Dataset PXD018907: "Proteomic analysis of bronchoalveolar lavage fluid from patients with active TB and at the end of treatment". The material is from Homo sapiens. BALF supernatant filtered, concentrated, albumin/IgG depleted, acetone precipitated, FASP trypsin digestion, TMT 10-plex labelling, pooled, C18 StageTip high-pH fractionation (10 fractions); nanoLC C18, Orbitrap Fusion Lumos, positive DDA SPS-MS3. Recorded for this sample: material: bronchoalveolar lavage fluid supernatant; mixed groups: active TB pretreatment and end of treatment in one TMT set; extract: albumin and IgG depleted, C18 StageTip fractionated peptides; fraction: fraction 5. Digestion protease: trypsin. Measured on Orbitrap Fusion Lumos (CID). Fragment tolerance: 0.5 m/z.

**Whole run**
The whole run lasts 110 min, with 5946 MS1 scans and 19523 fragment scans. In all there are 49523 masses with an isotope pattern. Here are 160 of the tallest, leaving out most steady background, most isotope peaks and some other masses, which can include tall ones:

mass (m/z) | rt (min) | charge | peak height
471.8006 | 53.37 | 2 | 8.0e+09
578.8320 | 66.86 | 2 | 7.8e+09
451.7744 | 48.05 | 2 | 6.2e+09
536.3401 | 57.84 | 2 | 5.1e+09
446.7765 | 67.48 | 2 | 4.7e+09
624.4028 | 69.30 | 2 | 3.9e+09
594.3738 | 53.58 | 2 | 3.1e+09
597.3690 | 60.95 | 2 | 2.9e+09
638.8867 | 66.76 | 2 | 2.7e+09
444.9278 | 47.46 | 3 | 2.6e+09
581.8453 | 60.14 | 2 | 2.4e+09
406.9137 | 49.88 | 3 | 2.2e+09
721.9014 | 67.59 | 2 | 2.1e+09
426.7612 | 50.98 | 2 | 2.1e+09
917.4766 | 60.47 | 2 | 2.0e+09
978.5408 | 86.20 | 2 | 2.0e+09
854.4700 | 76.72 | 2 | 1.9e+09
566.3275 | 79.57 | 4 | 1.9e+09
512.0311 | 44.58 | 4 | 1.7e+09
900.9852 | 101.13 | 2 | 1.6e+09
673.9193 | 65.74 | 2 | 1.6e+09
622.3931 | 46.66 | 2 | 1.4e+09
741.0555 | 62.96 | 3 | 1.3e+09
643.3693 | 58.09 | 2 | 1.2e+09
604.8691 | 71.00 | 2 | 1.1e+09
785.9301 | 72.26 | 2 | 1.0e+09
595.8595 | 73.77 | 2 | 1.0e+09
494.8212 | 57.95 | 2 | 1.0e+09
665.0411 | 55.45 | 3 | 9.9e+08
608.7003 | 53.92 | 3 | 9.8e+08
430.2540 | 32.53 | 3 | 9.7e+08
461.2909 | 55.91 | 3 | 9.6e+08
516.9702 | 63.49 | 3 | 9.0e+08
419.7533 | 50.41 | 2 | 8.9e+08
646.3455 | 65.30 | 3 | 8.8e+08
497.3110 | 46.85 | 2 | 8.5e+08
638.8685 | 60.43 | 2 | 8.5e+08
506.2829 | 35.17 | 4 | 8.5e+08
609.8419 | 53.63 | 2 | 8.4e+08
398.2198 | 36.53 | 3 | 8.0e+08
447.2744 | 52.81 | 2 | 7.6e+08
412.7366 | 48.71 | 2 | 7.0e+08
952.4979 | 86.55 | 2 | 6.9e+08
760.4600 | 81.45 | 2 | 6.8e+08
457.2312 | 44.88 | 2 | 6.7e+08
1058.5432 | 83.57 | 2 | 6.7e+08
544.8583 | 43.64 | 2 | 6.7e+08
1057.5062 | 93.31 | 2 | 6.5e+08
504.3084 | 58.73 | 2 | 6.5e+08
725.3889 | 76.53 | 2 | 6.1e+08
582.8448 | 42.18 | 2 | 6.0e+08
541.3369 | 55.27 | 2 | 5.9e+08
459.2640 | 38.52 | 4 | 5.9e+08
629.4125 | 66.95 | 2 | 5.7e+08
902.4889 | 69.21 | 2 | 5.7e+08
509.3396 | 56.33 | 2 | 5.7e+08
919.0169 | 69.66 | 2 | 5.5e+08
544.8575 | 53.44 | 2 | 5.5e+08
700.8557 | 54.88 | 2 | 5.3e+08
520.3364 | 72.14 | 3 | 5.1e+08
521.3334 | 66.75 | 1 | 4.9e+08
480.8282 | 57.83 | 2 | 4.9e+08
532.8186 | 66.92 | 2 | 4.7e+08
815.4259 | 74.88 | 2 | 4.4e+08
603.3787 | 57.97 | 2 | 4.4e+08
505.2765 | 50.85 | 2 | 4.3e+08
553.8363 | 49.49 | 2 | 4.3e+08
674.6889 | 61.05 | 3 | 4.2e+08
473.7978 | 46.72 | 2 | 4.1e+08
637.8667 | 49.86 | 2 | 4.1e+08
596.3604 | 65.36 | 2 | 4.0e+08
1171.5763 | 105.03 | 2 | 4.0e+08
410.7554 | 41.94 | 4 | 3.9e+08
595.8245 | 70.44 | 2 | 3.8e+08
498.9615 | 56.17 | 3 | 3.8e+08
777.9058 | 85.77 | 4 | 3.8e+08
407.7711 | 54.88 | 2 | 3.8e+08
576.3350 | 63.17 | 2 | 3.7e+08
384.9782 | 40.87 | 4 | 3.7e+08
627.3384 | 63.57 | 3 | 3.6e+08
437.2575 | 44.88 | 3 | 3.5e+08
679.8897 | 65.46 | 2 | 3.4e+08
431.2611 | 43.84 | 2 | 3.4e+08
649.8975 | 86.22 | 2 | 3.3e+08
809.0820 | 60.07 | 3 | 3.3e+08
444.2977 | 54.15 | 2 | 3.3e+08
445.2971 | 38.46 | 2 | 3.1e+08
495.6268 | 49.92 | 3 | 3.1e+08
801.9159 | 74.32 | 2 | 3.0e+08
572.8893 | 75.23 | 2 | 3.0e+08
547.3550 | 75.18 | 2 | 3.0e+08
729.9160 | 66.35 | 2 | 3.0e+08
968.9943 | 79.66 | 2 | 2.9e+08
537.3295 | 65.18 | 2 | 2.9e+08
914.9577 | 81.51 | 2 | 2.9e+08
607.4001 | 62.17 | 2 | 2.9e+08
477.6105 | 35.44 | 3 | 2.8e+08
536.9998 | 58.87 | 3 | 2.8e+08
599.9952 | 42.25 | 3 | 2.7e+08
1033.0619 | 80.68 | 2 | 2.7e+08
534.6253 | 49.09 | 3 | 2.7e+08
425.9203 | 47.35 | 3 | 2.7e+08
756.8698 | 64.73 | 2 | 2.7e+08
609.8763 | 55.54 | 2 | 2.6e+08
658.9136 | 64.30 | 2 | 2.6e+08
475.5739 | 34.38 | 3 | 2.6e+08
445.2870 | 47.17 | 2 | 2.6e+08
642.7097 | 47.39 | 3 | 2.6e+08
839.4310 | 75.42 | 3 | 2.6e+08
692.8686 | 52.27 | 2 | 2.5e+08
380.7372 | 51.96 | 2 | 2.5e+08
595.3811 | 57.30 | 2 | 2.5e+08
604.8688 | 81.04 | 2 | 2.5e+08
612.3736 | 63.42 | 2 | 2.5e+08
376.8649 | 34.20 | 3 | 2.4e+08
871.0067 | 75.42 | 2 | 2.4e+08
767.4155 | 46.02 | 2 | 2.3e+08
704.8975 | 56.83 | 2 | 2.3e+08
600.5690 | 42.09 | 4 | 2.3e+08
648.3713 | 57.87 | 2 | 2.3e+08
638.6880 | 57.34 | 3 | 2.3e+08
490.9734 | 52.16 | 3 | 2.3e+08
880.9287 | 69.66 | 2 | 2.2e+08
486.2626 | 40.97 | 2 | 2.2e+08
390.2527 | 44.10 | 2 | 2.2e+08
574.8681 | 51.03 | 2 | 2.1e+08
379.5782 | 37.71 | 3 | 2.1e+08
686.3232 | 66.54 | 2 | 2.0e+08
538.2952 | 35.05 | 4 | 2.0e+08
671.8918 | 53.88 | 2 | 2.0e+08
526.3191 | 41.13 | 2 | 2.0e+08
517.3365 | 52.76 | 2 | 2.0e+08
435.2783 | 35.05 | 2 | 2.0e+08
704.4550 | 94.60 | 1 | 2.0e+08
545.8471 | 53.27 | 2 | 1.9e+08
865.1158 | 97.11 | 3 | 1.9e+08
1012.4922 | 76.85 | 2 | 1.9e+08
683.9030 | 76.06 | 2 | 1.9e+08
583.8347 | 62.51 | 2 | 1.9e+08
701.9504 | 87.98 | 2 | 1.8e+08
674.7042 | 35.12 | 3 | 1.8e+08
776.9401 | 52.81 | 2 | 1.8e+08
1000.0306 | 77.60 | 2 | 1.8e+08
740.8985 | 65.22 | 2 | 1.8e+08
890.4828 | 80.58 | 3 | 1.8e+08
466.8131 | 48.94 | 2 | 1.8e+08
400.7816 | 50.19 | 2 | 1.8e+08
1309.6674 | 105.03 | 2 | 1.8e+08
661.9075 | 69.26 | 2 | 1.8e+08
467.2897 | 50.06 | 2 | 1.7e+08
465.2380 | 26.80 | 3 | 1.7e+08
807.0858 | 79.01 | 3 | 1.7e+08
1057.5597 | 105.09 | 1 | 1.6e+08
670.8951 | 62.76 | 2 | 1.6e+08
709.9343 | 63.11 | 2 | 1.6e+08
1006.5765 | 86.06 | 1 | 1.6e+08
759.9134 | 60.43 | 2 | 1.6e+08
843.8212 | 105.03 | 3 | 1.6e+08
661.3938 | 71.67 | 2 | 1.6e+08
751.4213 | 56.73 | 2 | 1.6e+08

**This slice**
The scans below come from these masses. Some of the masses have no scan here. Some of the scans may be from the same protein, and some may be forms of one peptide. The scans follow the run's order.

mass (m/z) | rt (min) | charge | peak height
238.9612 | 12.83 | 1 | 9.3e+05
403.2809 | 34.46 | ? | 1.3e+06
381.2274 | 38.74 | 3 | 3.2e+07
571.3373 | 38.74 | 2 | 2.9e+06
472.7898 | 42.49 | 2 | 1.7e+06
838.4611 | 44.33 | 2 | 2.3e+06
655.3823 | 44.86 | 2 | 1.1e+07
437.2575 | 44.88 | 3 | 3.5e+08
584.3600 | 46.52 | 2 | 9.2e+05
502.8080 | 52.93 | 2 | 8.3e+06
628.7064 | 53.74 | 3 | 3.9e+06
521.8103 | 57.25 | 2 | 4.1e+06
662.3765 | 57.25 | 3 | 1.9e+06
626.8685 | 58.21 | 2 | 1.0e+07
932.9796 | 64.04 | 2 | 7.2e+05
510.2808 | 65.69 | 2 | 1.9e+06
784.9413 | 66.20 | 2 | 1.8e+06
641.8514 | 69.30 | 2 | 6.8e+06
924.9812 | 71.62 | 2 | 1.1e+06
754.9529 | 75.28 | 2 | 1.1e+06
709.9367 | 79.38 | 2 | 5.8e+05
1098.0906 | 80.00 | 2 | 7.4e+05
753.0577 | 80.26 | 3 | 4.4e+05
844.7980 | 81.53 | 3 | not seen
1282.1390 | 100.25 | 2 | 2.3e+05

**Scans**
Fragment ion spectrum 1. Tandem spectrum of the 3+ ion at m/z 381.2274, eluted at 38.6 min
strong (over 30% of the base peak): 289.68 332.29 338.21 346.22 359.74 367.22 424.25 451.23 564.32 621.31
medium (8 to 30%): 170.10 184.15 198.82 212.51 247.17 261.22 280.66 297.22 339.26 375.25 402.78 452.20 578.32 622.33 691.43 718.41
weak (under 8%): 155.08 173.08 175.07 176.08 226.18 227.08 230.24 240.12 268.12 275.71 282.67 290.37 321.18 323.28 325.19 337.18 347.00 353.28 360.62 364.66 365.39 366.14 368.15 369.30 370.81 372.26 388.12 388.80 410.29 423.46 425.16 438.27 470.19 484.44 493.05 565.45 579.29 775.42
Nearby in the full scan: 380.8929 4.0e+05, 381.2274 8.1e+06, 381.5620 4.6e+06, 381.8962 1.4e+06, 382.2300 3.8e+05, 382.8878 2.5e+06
Peak assignments:
mz,ion
175.07,y1
184.15,b1^2
212.51,b2^2
226.18,y3^2
261.22,b3^2
280.66,b4-H2O^2
282.67,y4^2
289.68,b4^2
338.21,y2
346.22,b5^2
359.74,y6^2
367.22,b1
368.15,b1 13C
375.25,p-H2O^3
402.78,b6^2
424.25,b2
425.16,b2 13C
451.23,y3
452.20,y3 13C
484.44,b7^2
564.32,y4
565.45,y4 13C
578.32,b4
579.29,b4 13C
621.31,y5
622.33,y5 13C
691.43,b5
718.41,y6
775.42,y7
Top candidate: [+229.1629]-HGPGLIYR - 99%
Protein: Alpha-2-HS-glycoprotein (AHSG, P02765)

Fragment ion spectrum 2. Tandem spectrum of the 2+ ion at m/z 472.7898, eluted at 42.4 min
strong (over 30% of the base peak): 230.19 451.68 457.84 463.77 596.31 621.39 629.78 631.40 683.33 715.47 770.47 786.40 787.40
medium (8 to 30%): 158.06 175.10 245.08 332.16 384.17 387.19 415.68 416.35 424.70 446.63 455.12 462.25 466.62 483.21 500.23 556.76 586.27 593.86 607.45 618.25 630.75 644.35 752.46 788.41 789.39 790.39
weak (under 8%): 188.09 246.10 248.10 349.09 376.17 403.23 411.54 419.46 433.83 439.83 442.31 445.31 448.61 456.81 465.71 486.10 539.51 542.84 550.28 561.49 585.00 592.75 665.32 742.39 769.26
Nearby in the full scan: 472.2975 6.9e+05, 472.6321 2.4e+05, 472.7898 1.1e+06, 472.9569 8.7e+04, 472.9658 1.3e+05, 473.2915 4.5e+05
Peak assignments:
mz,ion
158.06,y1-NH3
175.10,y1
245.08,y2-NH3
332.16,y3-NH3
349.09,y3
384.17,b2
462.25,y4
463.77,p-H2O^2
483.21,b3
596.31,b4
618.25,y6
665.32,b5-H2O
683.33,b5
742.39,a6
752.46,b6-H2O
770.47,b6
Top candidate: [+229.1629]-PGVLSSR - 99%
Protein: Inter-alpha-trypsin inhibitor heavy chain H4 (ITIH4, Q14624) (or a close relative)

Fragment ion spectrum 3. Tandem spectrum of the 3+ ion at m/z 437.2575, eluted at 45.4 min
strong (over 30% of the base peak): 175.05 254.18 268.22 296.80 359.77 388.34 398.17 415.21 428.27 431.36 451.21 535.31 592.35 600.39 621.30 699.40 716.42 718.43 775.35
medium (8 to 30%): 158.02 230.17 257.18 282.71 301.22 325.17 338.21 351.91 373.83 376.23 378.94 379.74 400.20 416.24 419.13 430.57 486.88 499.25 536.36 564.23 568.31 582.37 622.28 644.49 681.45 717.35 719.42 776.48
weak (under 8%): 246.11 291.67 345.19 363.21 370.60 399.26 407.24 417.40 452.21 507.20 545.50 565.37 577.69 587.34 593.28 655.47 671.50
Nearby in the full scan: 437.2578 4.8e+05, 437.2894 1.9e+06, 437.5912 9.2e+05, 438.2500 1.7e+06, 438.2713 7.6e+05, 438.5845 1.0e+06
Relative to scan 1, this peptide measures about 168.09 Da heavier. Shared peaks include scan 1's y2, y3, y4, y4^2, y5, y6, y6^2 and y7. Moved by the same mass, divided by the ion's charge: scan 1's b1 to 535.31 (b3 here), b1^2 to 268.22 (b3^2 here), b2 to 592.35 (b4 here), b2^2 to 296.80 (b4^2 here), b3^2 to 345.19 (b5^2 here).
Peak assignments:
mz,ion
158.02,y1-NH3
175.05,y1
268.22,b3^2
282.71,y4^2
296.80,b4^2
301.22,b1
338.21,y2
345.19,b5^2
359.77,y6^2
373.83,b6^2
388.34,y7^2
398.17,b2
399.26,b2 13C
431.36,p-H2O^3
451.21,y3
452.21,y3 13C
486.88,b8^2
507.20,a3
535.31,b3
536.36,b3 13C
564.23,y4
565.37,y4 13C
568.31,b9^2
592.35,b4
593.28,b4 13C
621.30,y5
622.28,y5 13C
718.43,y6
719.42,y6 13C
775.35,y7
776.48,y7 13C
Top candidate: [+229.1629]-APHGPGLIYR - 99%
Protein: Alpha-2-HS-glycoprotein (AHSG, P02765)

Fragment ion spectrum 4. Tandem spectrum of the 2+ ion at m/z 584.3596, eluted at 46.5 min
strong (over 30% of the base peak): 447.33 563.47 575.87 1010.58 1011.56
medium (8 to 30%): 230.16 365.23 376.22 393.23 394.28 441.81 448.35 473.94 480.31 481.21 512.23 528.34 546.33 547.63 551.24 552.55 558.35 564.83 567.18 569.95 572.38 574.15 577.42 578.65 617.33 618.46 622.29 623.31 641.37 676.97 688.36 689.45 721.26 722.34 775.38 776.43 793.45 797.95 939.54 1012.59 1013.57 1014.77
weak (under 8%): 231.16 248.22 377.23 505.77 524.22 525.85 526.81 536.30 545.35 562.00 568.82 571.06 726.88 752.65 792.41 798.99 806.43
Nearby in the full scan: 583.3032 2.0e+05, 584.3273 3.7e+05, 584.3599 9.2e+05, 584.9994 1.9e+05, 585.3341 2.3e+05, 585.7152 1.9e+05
Peak assignments:
mz,ion
365.23,a1
376.22,y1
393.23,b1
447.33,y2
480.31,b2
528.34,y3-H2O
546.33,y3
551.24,b3
617.33,y4
622.29,b4
688.36,y5
721.26,b5
775.38,y6
792.41,b6
Top candidate: [+229.1629]-YSAAVAK[+229.1629] - 99%
Protein: Inter-alpha-trypsin inhibitor heavy chain H4 (ITIH4, Q14624)

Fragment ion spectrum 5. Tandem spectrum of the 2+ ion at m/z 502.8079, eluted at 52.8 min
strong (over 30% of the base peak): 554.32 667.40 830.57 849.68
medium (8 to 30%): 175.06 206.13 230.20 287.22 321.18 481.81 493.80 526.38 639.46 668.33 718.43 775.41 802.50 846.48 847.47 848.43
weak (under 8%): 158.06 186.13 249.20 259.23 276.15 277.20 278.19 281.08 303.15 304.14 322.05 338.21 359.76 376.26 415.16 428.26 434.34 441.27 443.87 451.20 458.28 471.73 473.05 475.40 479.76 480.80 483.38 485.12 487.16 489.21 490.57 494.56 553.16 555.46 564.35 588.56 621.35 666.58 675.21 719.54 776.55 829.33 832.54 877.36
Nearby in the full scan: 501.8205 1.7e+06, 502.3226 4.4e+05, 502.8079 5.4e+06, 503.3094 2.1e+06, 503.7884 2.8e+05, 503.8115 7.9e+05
Relative to scan 1, this peptide measures about 137.06 Da lighter. The peaks in common include scan 1's y1, y2, y3, y4, y5 and y6. Shifted by that mass: that scan's b2 to 287.22 (b1 here), b4 to 441.27 (b3 here), b5 to 554.32 (b4 here).
Peak assignments:
mz,ion
158.06,y1-NH3
175.06,y1
259.23,a1
287.22,b1
321.18,y2-NH3
338.21,y2
434.34,y3-NH3
441.27,b3
451.20,y3
493.80,p-H2O^2
526.38,a4
554.32,b4
555.46,b4 13C
564.35,y4
621.35,y5
639.46,a5
667.40,b5
668.33,b5 13C
718.43,y6
719.54,y6 13C
802.50,a6
830.57,b6
Top candidate: [+229.1629]-GPGLIYR - 99%
Protein: Alpha-2-HS-glycoprotein (AHSG, P02765)

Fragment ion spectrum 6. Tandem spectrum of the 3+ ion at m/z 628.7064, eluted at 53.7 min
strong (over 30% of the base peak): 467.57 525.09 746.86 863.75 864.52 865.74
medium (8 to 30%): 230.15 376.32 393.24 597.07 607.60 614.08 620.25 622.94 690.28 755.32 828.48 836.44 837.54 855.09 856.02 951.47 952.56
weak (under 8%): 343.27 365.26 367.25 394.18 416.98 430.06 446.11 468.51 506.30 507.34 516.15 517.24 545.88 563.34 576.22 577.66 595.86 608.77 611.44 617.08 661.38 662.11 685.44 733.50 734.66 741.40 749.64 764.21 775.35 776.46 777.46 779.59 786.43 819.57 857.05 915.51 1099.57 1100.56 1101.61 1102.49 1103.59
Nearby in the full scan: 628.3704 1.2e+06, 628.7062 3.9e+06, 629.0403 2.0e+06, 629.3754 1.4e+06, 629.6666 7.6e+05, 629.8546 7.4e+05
Peak assignments:
mz,ion
365.26,a1
367.25,y2^2
376.32,y1
393.24,b1
394.18,b1 13C
467.57,y4^2 or b7-H2O^2
506.30,b2
507.34,b2 13C
525.09,y5^2
563.34,b3
620.25,b4
622.94,p-H2O^3
661.38,y8^2
690.28,y9^2
733.50,y2
746.86,y10^2
755.32,b10^2
836.44,b6
837.54,b6 13C
951.47,b7
Top candidate: [+229.1629]-YLGGTDDTVK[+229.1629]K[+229.1629] - 99%
Protein: Liver carboxylesterase 1 (CES1, P23141)

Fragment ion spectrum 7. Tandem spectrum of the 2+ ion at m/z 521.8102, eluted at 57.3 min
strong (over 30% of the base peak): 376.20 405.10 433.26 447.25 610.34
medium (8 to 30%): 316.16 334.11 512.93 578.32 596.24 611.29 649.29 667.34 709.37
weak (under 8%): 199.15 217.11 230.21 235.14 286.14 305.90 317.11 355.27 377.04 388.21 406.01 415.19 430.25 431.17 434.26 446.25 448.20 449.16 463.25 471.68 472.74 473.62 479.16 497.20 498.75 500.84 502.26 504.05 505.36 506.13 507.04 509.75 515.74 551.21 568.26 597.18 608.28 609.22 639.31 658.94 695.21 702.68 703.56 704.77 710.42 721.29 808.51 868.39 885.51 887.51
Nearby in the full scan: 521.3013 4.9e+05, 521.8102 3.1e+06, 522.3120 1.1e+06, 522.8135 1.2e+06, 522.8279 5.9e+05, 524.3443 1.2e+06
Peak assignments:
mz,ion
235.14,b2
316.16,b3-H2O
334.11,b3
355.27,y4^2
376.20,y1
377.04,y1 13C
405.10,y5^2
415.19,b4-H2O
433.26,b4
434.26,b4 13C
447.25,y2
512.93,p-H2O^2
568.26,a5
578.32,b5-H2O
596.24,b5
597.18,b5 13C
610.34,y3
611.29,y3 13C
649.29,b6-H2O
667.34,b6
709.37,y4
710.42,y4 13C
808.51,y5
Top candidate: FSVVYAK[+229.1629] - 99%
Protein: Alpha-2-HS-glycoprotein (AHSG, P02765)

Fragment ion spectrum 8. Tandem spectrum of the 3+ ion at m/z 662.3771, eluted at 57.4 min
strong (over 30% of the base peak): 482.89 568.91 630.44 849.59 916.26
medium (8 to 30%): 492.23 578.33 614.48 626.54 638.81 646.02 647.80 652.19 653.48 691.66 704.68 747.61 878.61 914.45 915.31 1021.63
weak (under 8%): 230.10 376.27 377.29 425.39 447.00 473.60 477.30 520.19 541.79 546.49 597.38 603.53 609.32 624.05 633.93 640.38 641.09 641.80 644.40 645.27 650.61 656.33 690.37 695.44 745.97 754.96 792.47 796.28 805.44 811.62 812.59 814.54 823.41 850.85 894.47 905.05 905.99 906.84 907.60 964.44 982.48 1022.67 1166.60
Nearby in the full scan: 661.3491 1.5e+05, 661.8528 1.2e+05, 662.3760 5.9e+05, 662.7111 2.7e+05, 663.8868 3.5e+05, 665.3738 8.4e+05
Peak assignments:
mz,ion
376.27,y1
477.30,y2
482.89,y7^2 or b4^2
492.23,b2
568.91,y9^2 or b6^2
578.33,y3
597.38,b7^2
638.81,b8-H2O^2
647.80,b8^2
691.66,y4
704.68,b9^2
747.61,y10^2
754.96,b10^2
792.47,y5
849.59,y6 or b3
1021.63,y8 or b5
Top candidate: [+229.1629]-FDK[+229.1629]DGDGTITTK[+229.1629] - 99%
Protein: Calmodulin-1 (CALM1, P0DP23)

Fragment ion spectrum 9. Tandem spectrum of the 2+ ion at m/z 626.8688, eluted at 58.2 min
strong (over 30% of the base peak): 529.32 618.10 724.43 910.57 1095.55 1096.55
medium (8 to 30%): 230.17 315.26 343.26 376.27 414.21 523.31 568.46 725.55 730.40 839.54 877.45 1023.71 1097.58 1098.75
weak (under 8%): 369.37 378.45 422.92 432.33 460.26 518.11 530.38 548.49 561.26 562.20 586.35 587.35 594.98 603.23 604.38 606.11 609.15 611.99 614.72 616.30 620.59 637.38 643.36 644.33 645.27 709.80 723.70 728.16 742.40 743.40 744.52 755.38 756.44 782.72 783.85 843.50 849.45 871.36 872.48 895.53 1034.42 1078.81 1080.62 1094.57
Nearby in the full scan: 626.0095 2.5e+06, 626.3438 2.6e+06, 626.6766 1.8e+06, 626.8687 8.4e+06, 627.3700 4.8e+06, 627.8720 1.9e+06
Peak assignments:
mz,ion
315.26,a1
343.26,b1
376.27,y1
414.21,b2
523.31,y2
529.32,b3
530.38,b3 13C
616.30,b4
618.10,p-H2O^2
637.38,y3
724.43,y4
725.55,y4 13C
730.40,b5
839.54,y5
849.45,a6
877.45,b6
910.57,y6
Top candidate: [+229.1629]-LADSNFK[+229.1629] - 99%
Protein: Prominin-1 (PROM1, O43490)

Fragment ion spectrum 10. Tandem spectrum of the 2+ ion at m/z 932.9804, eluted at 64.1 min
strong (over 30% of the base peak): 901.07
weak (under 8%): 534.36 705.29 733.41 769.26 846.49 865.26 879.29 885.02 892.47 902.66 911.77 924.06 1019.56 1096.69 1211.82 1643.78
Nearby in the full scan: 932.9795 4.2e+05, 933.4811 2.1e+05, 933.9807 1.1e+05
Peak assignments:
mz,ion
534.36,y3
733.41,y5
769.26,b4
1019.56,b6
1096.69,y8
Top candidate: [+229.1629]-M[+15.9949]NYDSYLAQTGK[+229.1629] - 90%
Protein: Prominin-1 (PROM1, O43490)

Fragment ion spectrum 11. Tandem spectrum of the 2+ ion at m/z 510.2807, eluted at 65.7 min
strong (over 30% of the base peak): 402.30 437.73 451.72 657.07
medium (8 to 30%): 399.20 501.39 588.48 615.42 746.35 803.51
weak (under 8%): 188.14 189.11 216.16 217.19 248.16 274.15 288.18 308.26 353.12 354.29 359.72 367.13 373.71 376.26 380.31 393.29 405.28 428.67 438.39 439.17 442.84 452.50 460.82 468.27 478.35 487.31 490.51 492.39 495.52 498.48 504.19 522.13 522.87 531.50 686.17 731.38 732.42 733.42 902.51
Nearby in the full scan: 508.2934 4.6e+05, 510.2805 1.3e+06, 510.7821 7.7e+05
Peak assignments:
mz,ion
217.19,y2
373.71,b4^2
402.30,b5^2
405.28,y4
451.72,b6^2
468.27,b2
501.39,p-H2O^2
615.42,b3
746.35,b4
803.51,b5
902.51,b6
Top candidate: [+229.1629]-HTFMGVV - 99%
Protein: Alpha-2-HS-glycoprotein (AHSG, P02765)

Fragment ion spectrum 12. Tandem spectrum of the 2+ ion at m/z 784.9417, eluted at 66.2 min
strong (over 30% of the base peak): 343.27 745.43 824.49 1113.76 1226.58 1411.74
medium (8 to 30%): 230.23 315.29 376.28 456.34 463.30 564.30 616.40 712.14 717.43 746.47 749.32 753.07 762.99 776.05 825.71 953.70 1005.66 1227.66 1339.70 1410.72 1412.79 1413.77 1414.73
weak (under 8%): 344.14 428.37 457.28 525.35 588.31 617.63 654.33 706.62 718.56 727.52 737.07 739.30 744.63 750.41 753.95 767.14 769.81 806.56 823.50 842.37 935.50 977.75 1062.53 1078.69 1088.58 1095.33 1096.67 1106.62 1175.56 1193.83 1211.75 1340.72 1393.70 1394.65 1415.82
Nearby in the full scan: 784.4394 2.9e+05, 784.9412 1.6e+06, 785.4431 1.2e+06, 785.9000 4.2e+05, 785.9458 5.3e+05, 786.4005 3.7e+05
Peak assignments:
mz,ion
315.29,a1
343.27,b1
376.28,y1
428.37,a2
456.34,b2
457.28,b2 13C
463.30,y2
564.30,y3
588.31,a3
616.40,b3
717.43,a4
745.43,b4
746.47,b4 13C
776.05,p-H2O^2
806.56,y5-H2O
824.49,y5
842.37,b5
935.50,y6-H2O
953.70,y6
1005.66,b6
1088.58,b7-H2O
1096.67,y7-NH3
1106.62,b7
1113.76,y7
1175.56,b8-H2O
1226.58,y8
1227.66,y8 13C
Top candidate: [+229.1629]-LIC[+57.0215]EPYTSK[+229.1629] - 99%
Protein: Prominin-1 (PROM1, O43490)

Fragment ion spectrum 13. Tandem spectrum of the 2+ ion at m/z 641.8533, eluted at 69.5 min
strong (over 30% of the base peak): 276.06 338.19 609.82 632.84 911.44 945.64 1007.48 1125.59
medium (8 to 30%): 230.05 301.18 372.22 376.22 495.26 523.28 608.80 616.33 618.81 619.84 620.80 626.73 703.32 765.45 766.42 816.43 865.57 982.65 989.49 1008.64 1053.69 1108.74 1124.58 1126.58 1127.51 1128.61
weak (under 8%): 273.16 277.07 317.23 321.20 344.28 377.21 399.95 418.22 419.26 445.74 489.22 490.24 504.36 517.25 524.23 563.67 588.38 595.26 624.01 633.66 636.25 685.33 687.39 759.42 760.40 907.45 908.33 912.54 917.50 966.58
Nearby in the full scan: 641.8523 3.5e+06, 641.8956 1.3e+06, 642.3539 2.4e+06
Peak assignments:
mz,ion
273.16,a1
301.18,b1
321.20,y2-NH3
338.19,y2
344.28,a2
372.22,b2
588.38,a4
616.33,b4
632.84,p-H2O^2
685.33,b5-H2O
703.32,b5
816.43,b6
911.44,y7
912.54,y7 13C
917.50,a7
945.64,b7
Top candidate: [+229.1629]-AAPFSLEYR - 90%
Protein: Inorganic pyrophosphatase (PPA1, Q15181)

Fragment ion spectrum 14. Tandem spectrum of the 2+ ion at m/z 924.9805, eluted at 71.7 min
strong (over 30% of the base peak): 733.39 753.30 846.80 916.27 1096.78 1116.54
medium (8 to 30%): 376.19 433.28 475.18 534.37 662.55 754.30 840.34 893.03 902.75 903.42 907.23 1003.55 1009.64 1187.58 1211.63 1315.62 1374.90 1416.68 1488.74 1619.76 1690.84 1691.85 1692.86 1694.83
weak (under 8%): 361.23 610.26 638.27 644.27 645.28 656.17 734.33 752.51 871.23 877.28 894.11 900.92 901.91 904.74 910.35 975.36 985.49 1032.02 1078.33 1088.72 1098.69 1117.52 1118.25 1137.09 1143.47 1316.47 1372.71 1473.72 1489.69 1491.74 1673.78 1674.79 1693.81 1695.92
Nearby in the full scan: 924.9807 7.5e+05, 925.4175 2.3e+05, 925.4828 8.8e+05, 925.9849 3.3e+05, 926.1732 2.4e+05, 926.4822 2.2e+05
Against scan 10, the neutral mass is about 16.00 Da lighter. Recurring here: that scan's y3, y5 and y8. Shifted by that mass: scan 10's b4 to 753.30, b6 to 1003.55.
Peak assignments:
mz,ion
361.23,b1
376.19,y1
433.28,y2
475.18,b2
534.37,y3
610.26,a3
638.27,b3
644.27,y4-H2O
645.28,y4-NH3
662.55,y4
733.39,y5
734.33,y5 13C
753.30,b4
754.30,b4 13C
840.34,b5
846.80,y6
916.27,p-H2O^2
985.49,b6-H2O
1003.55,b6
1009.64,y7
1096.78,y8
1098.69,b7-H2O
1116.54,b7
1117.52,b7 13C
1187.58,b8
1211.63,y9
1315.62,b9
1316.47,b9 13C
1374.90,y10
1416.68,b10
1473.72,b11
1488.74,y11
1489.69,y11 13C
Top candidate: [+229.1629]-MNYDSYLAQTGK[+229.1629] - 99%
Protein: Prominin-1 (PROM1, O43490)

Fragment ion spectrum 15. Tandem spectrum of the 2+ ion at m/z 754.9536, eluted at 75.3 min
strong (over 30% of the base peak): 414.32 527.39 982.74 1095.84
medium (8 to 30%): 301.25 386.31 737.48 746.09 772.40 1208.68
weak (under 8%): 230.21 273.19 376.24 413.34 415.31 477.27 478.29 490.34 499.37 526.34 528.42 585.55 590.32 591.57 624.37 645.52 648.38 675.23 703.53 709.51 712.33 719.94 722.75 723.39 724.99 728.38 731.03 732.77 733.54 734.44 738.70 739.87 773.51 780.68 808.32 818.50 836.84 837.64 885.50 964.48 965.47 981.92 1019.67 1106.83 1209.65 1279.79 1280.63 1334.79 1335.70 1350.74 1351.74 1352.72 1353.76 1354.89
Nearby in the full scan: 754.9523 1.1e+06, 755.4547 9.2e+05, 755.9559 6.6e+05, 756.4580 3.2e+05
Peak assignments:
mz,ion
273.19,a1
301.25,b1
386.31,a2
414.32,b2
415.31,b2 13C
490.34,y4
499.37,a3
527.39,b3
528.42,b3 13C
624.37,b4
709.51,a5
737.48,b5
746.09,p-H2O^2
772.40,y7
773.51,y7 13C
885.50,y8
965.47,y9-NH3
982.74,y9
1019.67,b8
1095.84,y10
1106.83,b9
1208.68,y11
1209.65,y11 13C
1334.79,b11
1335.70,b11 13C
Top candidate: [+229.1629]-AILPLPGQSVER - 99%
Protein: Inter-alpha-trypsin inhibitor heavy chain H4 (ITIH4, Q14624)

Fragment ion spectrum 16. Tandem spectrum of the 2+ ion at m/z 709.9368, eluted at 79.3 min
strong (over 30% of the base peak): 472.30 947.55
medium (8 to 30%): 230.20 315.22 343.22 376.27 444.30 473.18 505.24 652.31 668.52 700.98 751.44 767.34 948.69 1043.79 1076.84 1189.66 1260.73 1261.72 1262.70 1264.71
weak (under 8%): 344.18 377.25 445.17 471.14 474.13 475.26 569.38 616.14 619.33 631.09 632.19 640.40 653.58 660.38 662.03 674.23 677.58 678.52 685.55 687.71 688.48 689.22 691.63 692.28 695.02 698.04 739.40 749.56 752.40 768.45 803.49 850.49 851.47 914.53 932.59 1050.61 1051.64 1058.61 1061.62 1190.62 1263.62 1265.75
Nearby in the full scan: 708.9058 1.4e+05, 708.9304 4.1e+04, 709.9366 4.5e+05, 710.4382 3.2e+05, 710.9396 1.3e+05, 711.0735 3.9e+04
Peak assignments:
mz,ion
315.22,a1
343.22,b1
376.27,y1
377.25,y1 13C
444.30,a2
472.30,b2
473.18,b2 13C
505.24,y2
569.38,b3
640.40,a4
652.31,y3
668.52,b4
700.98,p-H2O^2
739.40,a5
749.56,b5-H2O
751.44,y4
752.40,y4 13C
767.34,b5
768.45,b5 13C
850.49,y5
851.47,y5 13C
914.53,b6
947.55,y6
948.69,y6 13C
1043.79,b7
1058.61,y7-H2O
1076.84,y7
Top candidate: [+229.1629]-LEPVVFEK[+229.1629] - 99%
Protein: Stromal membrane-associated protein 2 (SMAP2, Q8WU79)

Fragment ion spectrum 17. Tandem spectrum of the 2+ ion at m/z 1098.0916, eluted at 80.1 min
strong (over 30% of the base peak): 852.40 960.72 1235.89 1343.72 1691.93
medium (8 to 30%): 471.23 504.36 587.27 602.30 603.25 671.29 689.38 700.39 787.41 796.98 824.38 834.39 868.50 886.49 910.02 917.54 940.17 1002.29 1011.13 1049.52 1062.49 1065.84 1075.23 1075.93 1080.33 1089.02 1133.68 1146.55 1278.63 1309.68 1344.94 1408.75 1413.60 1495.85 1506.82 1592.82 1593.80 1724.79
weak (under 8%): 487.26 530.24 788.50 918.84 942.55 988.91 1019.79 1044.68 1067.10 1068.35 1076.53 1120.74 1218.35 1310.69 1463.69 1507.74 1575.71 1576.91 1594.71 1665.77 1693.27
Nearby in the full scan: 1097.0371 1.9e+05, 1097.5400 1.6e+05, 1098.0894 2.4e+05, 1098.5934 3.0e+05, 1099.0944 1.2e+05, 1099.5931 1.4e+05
Peak assignments:
mz,ion
471.23,b2
487.26,y2-NH3
504.36,y2
602.30,b3
671.29,b4-H2O
689.38,b4
824.38,a5
834.39,b5-H2O
852.40,b5
917.54,y6
1044.68,b7-H2O
1062.49,b7
1089.02,p-H2O^2
1133.68,y8
1278.63,b9
1343.72,y10
1463.69,b11
1506.82,y11
1507.74,y11 13C
1575.71,y12-H2O
1576.91,b12
1593.80,y12
1594.71,y12 13C
1691.93,b13
1724.79,y13
Top candidate: [+229.1629]-QLMSYPLSEGQLDQK[+229.1629] - 99%
Protein: Liver carboxylesterase 1 (CES1, P23141)

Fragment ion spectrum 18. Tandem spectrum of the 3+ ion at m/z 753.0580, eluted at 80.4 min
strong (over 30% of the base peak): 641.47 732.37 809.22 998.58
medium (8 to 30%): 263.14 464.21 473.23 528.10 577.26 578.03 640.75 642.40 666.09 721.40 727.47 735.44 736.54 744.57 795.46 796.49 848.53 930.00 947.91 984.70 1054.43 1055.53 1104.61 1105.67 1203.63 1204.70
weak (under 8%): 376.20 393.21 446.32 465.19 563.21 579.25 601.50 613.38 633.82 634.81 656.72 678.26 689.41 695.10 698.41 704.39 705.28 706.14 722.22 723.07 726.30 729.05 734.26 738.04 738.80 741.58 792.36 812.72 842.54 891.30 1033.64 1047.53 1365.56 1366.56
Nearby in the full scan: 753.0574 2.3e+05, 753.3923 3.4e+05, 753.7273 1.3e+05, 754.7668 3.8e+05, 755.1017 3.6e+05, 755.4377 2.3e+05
Peak assignments:
mz,ion
263.14,y2
528.10,y9^2
563.21,y4
577.26,y10^2 or y16^3
613.38,a4
634.81,y11^2
641.47,b4
642.40,b4 13C
721.40,b5-NH3
722.22,b5-NH3 13C
795.46,b6
796.49,b6 13C
809.22,y15^2
812.72,b14^2
1054.43,y9
1104.61,b9
1105.67,b9 13C
1203.63,b10
1365.56,y12
Top candidate: [+229.1629]-QLGLPGPPDVPDHAAYHPF - 99%
Protein: Inter-alpha-trypsin inhibitor heavy chain H4 (ITIH4, Q14624)

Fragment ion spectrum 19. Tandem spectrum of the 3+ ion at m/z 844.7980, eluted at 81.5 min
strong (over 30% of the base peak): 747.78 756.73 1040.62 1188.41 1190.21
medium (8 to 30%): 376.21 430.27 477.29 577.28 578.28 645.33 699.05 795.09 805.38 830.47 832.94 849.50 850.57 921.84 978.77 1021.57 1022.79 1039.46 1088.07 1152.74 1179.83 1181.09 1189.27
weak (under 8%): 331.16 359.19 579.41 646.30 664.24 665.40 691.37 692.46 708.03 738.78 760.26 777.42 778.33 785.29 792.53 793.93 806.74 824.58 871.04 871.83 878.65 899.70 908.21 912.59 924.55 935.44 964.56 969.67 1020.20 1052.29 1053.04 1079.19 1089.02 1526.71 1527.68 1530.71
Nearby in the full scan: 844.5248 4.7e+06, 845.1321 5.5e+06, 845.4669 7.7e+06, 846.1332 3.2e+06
Against scan 8, this peptide measures about 547.26 Da heavier. Shared peaks include scan 8's y1, y2, y3, y4, y5 and y10^2. Shifted by that mass, divided by the ion's charge: that scan's b2 to 1039.46 (b7 here), b7^2 to 871.04 (b12^2 here), b8^2 to 921.84 (b13^2 here).
Peak assignments:
mz,ion
331.16,a1
376.21,y1
430.27,b2
477.29,y2
577.28,b3
578.28,y3
579.41,y3 13C
664.24,b4
665.40,b4 13C
691.37,y4
699.05,b8^2
747.78,y10^2
756.73,b9^2
777.42,b5
778.33,b5 13C
792.53,y5
805.38,y11^2
849.50,y6
871.04,b12^2
878.65,y12^2
912.59,b13-H2O^2
921.84,b13^2
924.55,b6
935.44,y13^2
964.56,y7
978.77,y14^2
1021.57,y8
1039.46,b7
1052.29,y15^2
1088.07,y16^2
Top candidate: [+229.1629]-EAFSLFDK[+229.1629]DGDGTITTK[+229.1629] - 99%
Protein: Calmodulin-1 (CALM1, P0DP23)

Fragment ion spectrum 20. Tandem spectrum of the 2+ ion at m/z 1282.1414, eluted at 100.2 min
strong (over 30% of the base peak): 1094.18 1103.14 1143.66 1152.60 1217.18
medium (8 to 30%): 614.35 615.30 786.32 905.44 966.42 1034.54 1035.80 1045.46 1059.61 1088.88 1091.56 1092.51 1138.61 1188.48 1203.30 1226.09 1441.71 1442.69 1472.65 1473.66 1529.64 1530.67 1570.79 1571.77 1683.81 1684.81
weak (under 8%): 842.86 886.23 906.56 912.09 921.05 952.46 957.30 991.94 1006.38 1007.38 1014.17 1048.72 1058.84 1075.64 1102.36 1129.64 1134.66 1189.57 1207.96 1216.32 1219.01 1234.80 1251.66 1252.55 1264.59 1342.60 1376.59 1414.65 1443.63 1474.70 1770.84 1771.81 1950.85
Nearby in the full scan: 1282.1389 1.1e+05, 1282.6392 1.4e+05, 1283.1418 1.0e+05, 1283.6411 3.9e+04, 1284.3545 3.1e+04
Peak assignments:
mz,ion
614.35,b3
905.44,b5
906.56,b5 13C
1006.38,a6
1034.54,b6
1091.56,b7
1188.48,b8
1189.57,b8 13C
1342.60,b10
1441.71,b11
1472.65,y13
1529.64,y14
1570.79,b12
1683.81,b13
1770.84,b14
1771.81,b14 13C
Top candidate: [+229.1629]-RLDYQEGPPGVEISC[+57.0215]WSVEL - 99%
Protein: Inter-alpha-trypsin inhibitor heavy chain H4 (ITIH4, Q14624)

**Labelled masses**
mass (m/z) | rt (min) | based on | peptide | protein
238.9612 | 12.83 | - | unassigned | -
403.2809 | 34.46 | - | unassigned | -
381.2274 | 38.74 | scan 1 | [+229.1629]-HGPGLIYR | AHSG
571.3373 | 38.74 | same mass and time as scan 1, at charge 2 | [+229.1629]-HGPGLIYR | AHSG
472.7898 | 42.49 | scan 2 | [+229.1629]-PGVLSSR | ITIH4 (or a close relative)
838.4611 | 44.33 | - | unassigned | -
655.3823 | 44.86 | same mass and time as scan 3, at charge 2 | [+229.1629]-APHGPGLIYR | AHSG
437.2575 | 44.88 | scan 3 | [+229.1629]-APHGPGLIYR | AHSG
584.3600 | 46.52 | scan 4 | [+229.1629]-YSAAVAK[+229.1629] | ITIH4
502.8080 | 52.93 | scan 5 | [+229.1629]-GPGLIYR | AHSG
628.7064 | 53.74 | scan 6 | [+229.1629]-YLGGTDDTVK[+229.1629]K[+229.1629] | CES1
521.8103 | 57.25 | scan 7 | FSVVYAK[+229.1629] | AHSG
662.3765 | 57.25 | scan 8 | [+229.1629]-FDK[+229.1629]DGDGTITTK[+229.1629] | CALM1
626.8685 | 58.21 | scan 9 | [+229.1629]-LADSNFK[+229.1629] | PROM1
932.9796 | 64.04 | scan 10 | [+229.1629]-M[+15.9949]NYDSYLAQTGK[+229.1629] | PROM1
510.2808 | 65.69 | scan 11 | [+229.1629]-HTFMGVV | AHSG
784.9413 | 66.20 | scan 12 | [+229.1629]-LIC[+57.0215]EPYTSK[+229.1629] | PROM1
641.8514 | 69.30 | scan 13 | [+229.1629]-AAPFSLEYR | PPA1
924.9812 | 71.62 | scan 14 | [+229.1629]-MNYDSYLAQTGK[+229.1629] | PROM1
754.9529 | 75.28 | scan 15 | [+229.1629]-AILPLPGQSVER | ITIH4
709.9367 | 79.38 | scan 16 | [+229.1629]-LEPVVFEK[+229.1629] | SMAP2
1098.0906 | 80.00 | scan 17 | [+229.1629]-QLMSYPLSEGQLDQK[+229.1629] | CES1
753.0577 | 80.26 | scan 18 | [+229.1629]-QLGLPGPPDVPDHAAYHPF | ITIH4
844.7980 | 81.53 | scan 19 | [+229.1629]-EAFSLFDK[+229.1629]DGDGTITTK[+229.1629] | CALM1
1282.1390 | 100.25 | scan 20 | [+229.1629]-RLDYQEGPPGVEISC[+57.0215]WSVEL | ITIH4

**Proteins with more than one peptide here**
- Scans 1, 3, 5, 7 and 11: 5 peptides of Alpha-2-HS-glycoprotein (AHSG, P02765). These scans cover residues 19-28, 125-131 and 318-324 of its 367 residues.
- Scans 2, 4, 15, 18 and 20: 5 peptides of Inter-alpha-trypsin inhibitor heavy chain H4 (ITIH4, Q14624). These scans cover residues 105-111, 662-687, 734-745 and 911-930 of its 930 residues. 1 of the peptides could also come from a close relative.
- Scans 6 and 17: 2 peptides of Liver carboxylesterase 1 (CES1, P23141). These scans cover residues 362-376 and 403-413 of its 567 residues.
- Scans 8 and 19: 2 peptides of Calmodulin-1 (CALM1, P0DP23). These scans cover residues 15-31 of its 149 residues.
- Scans 9, 10, 12 and 14: 3 peptides of Prominin-1 (PROM1, O43490). These scans cover residues 193-199, 514-522 and 629-640 of its 865 residues.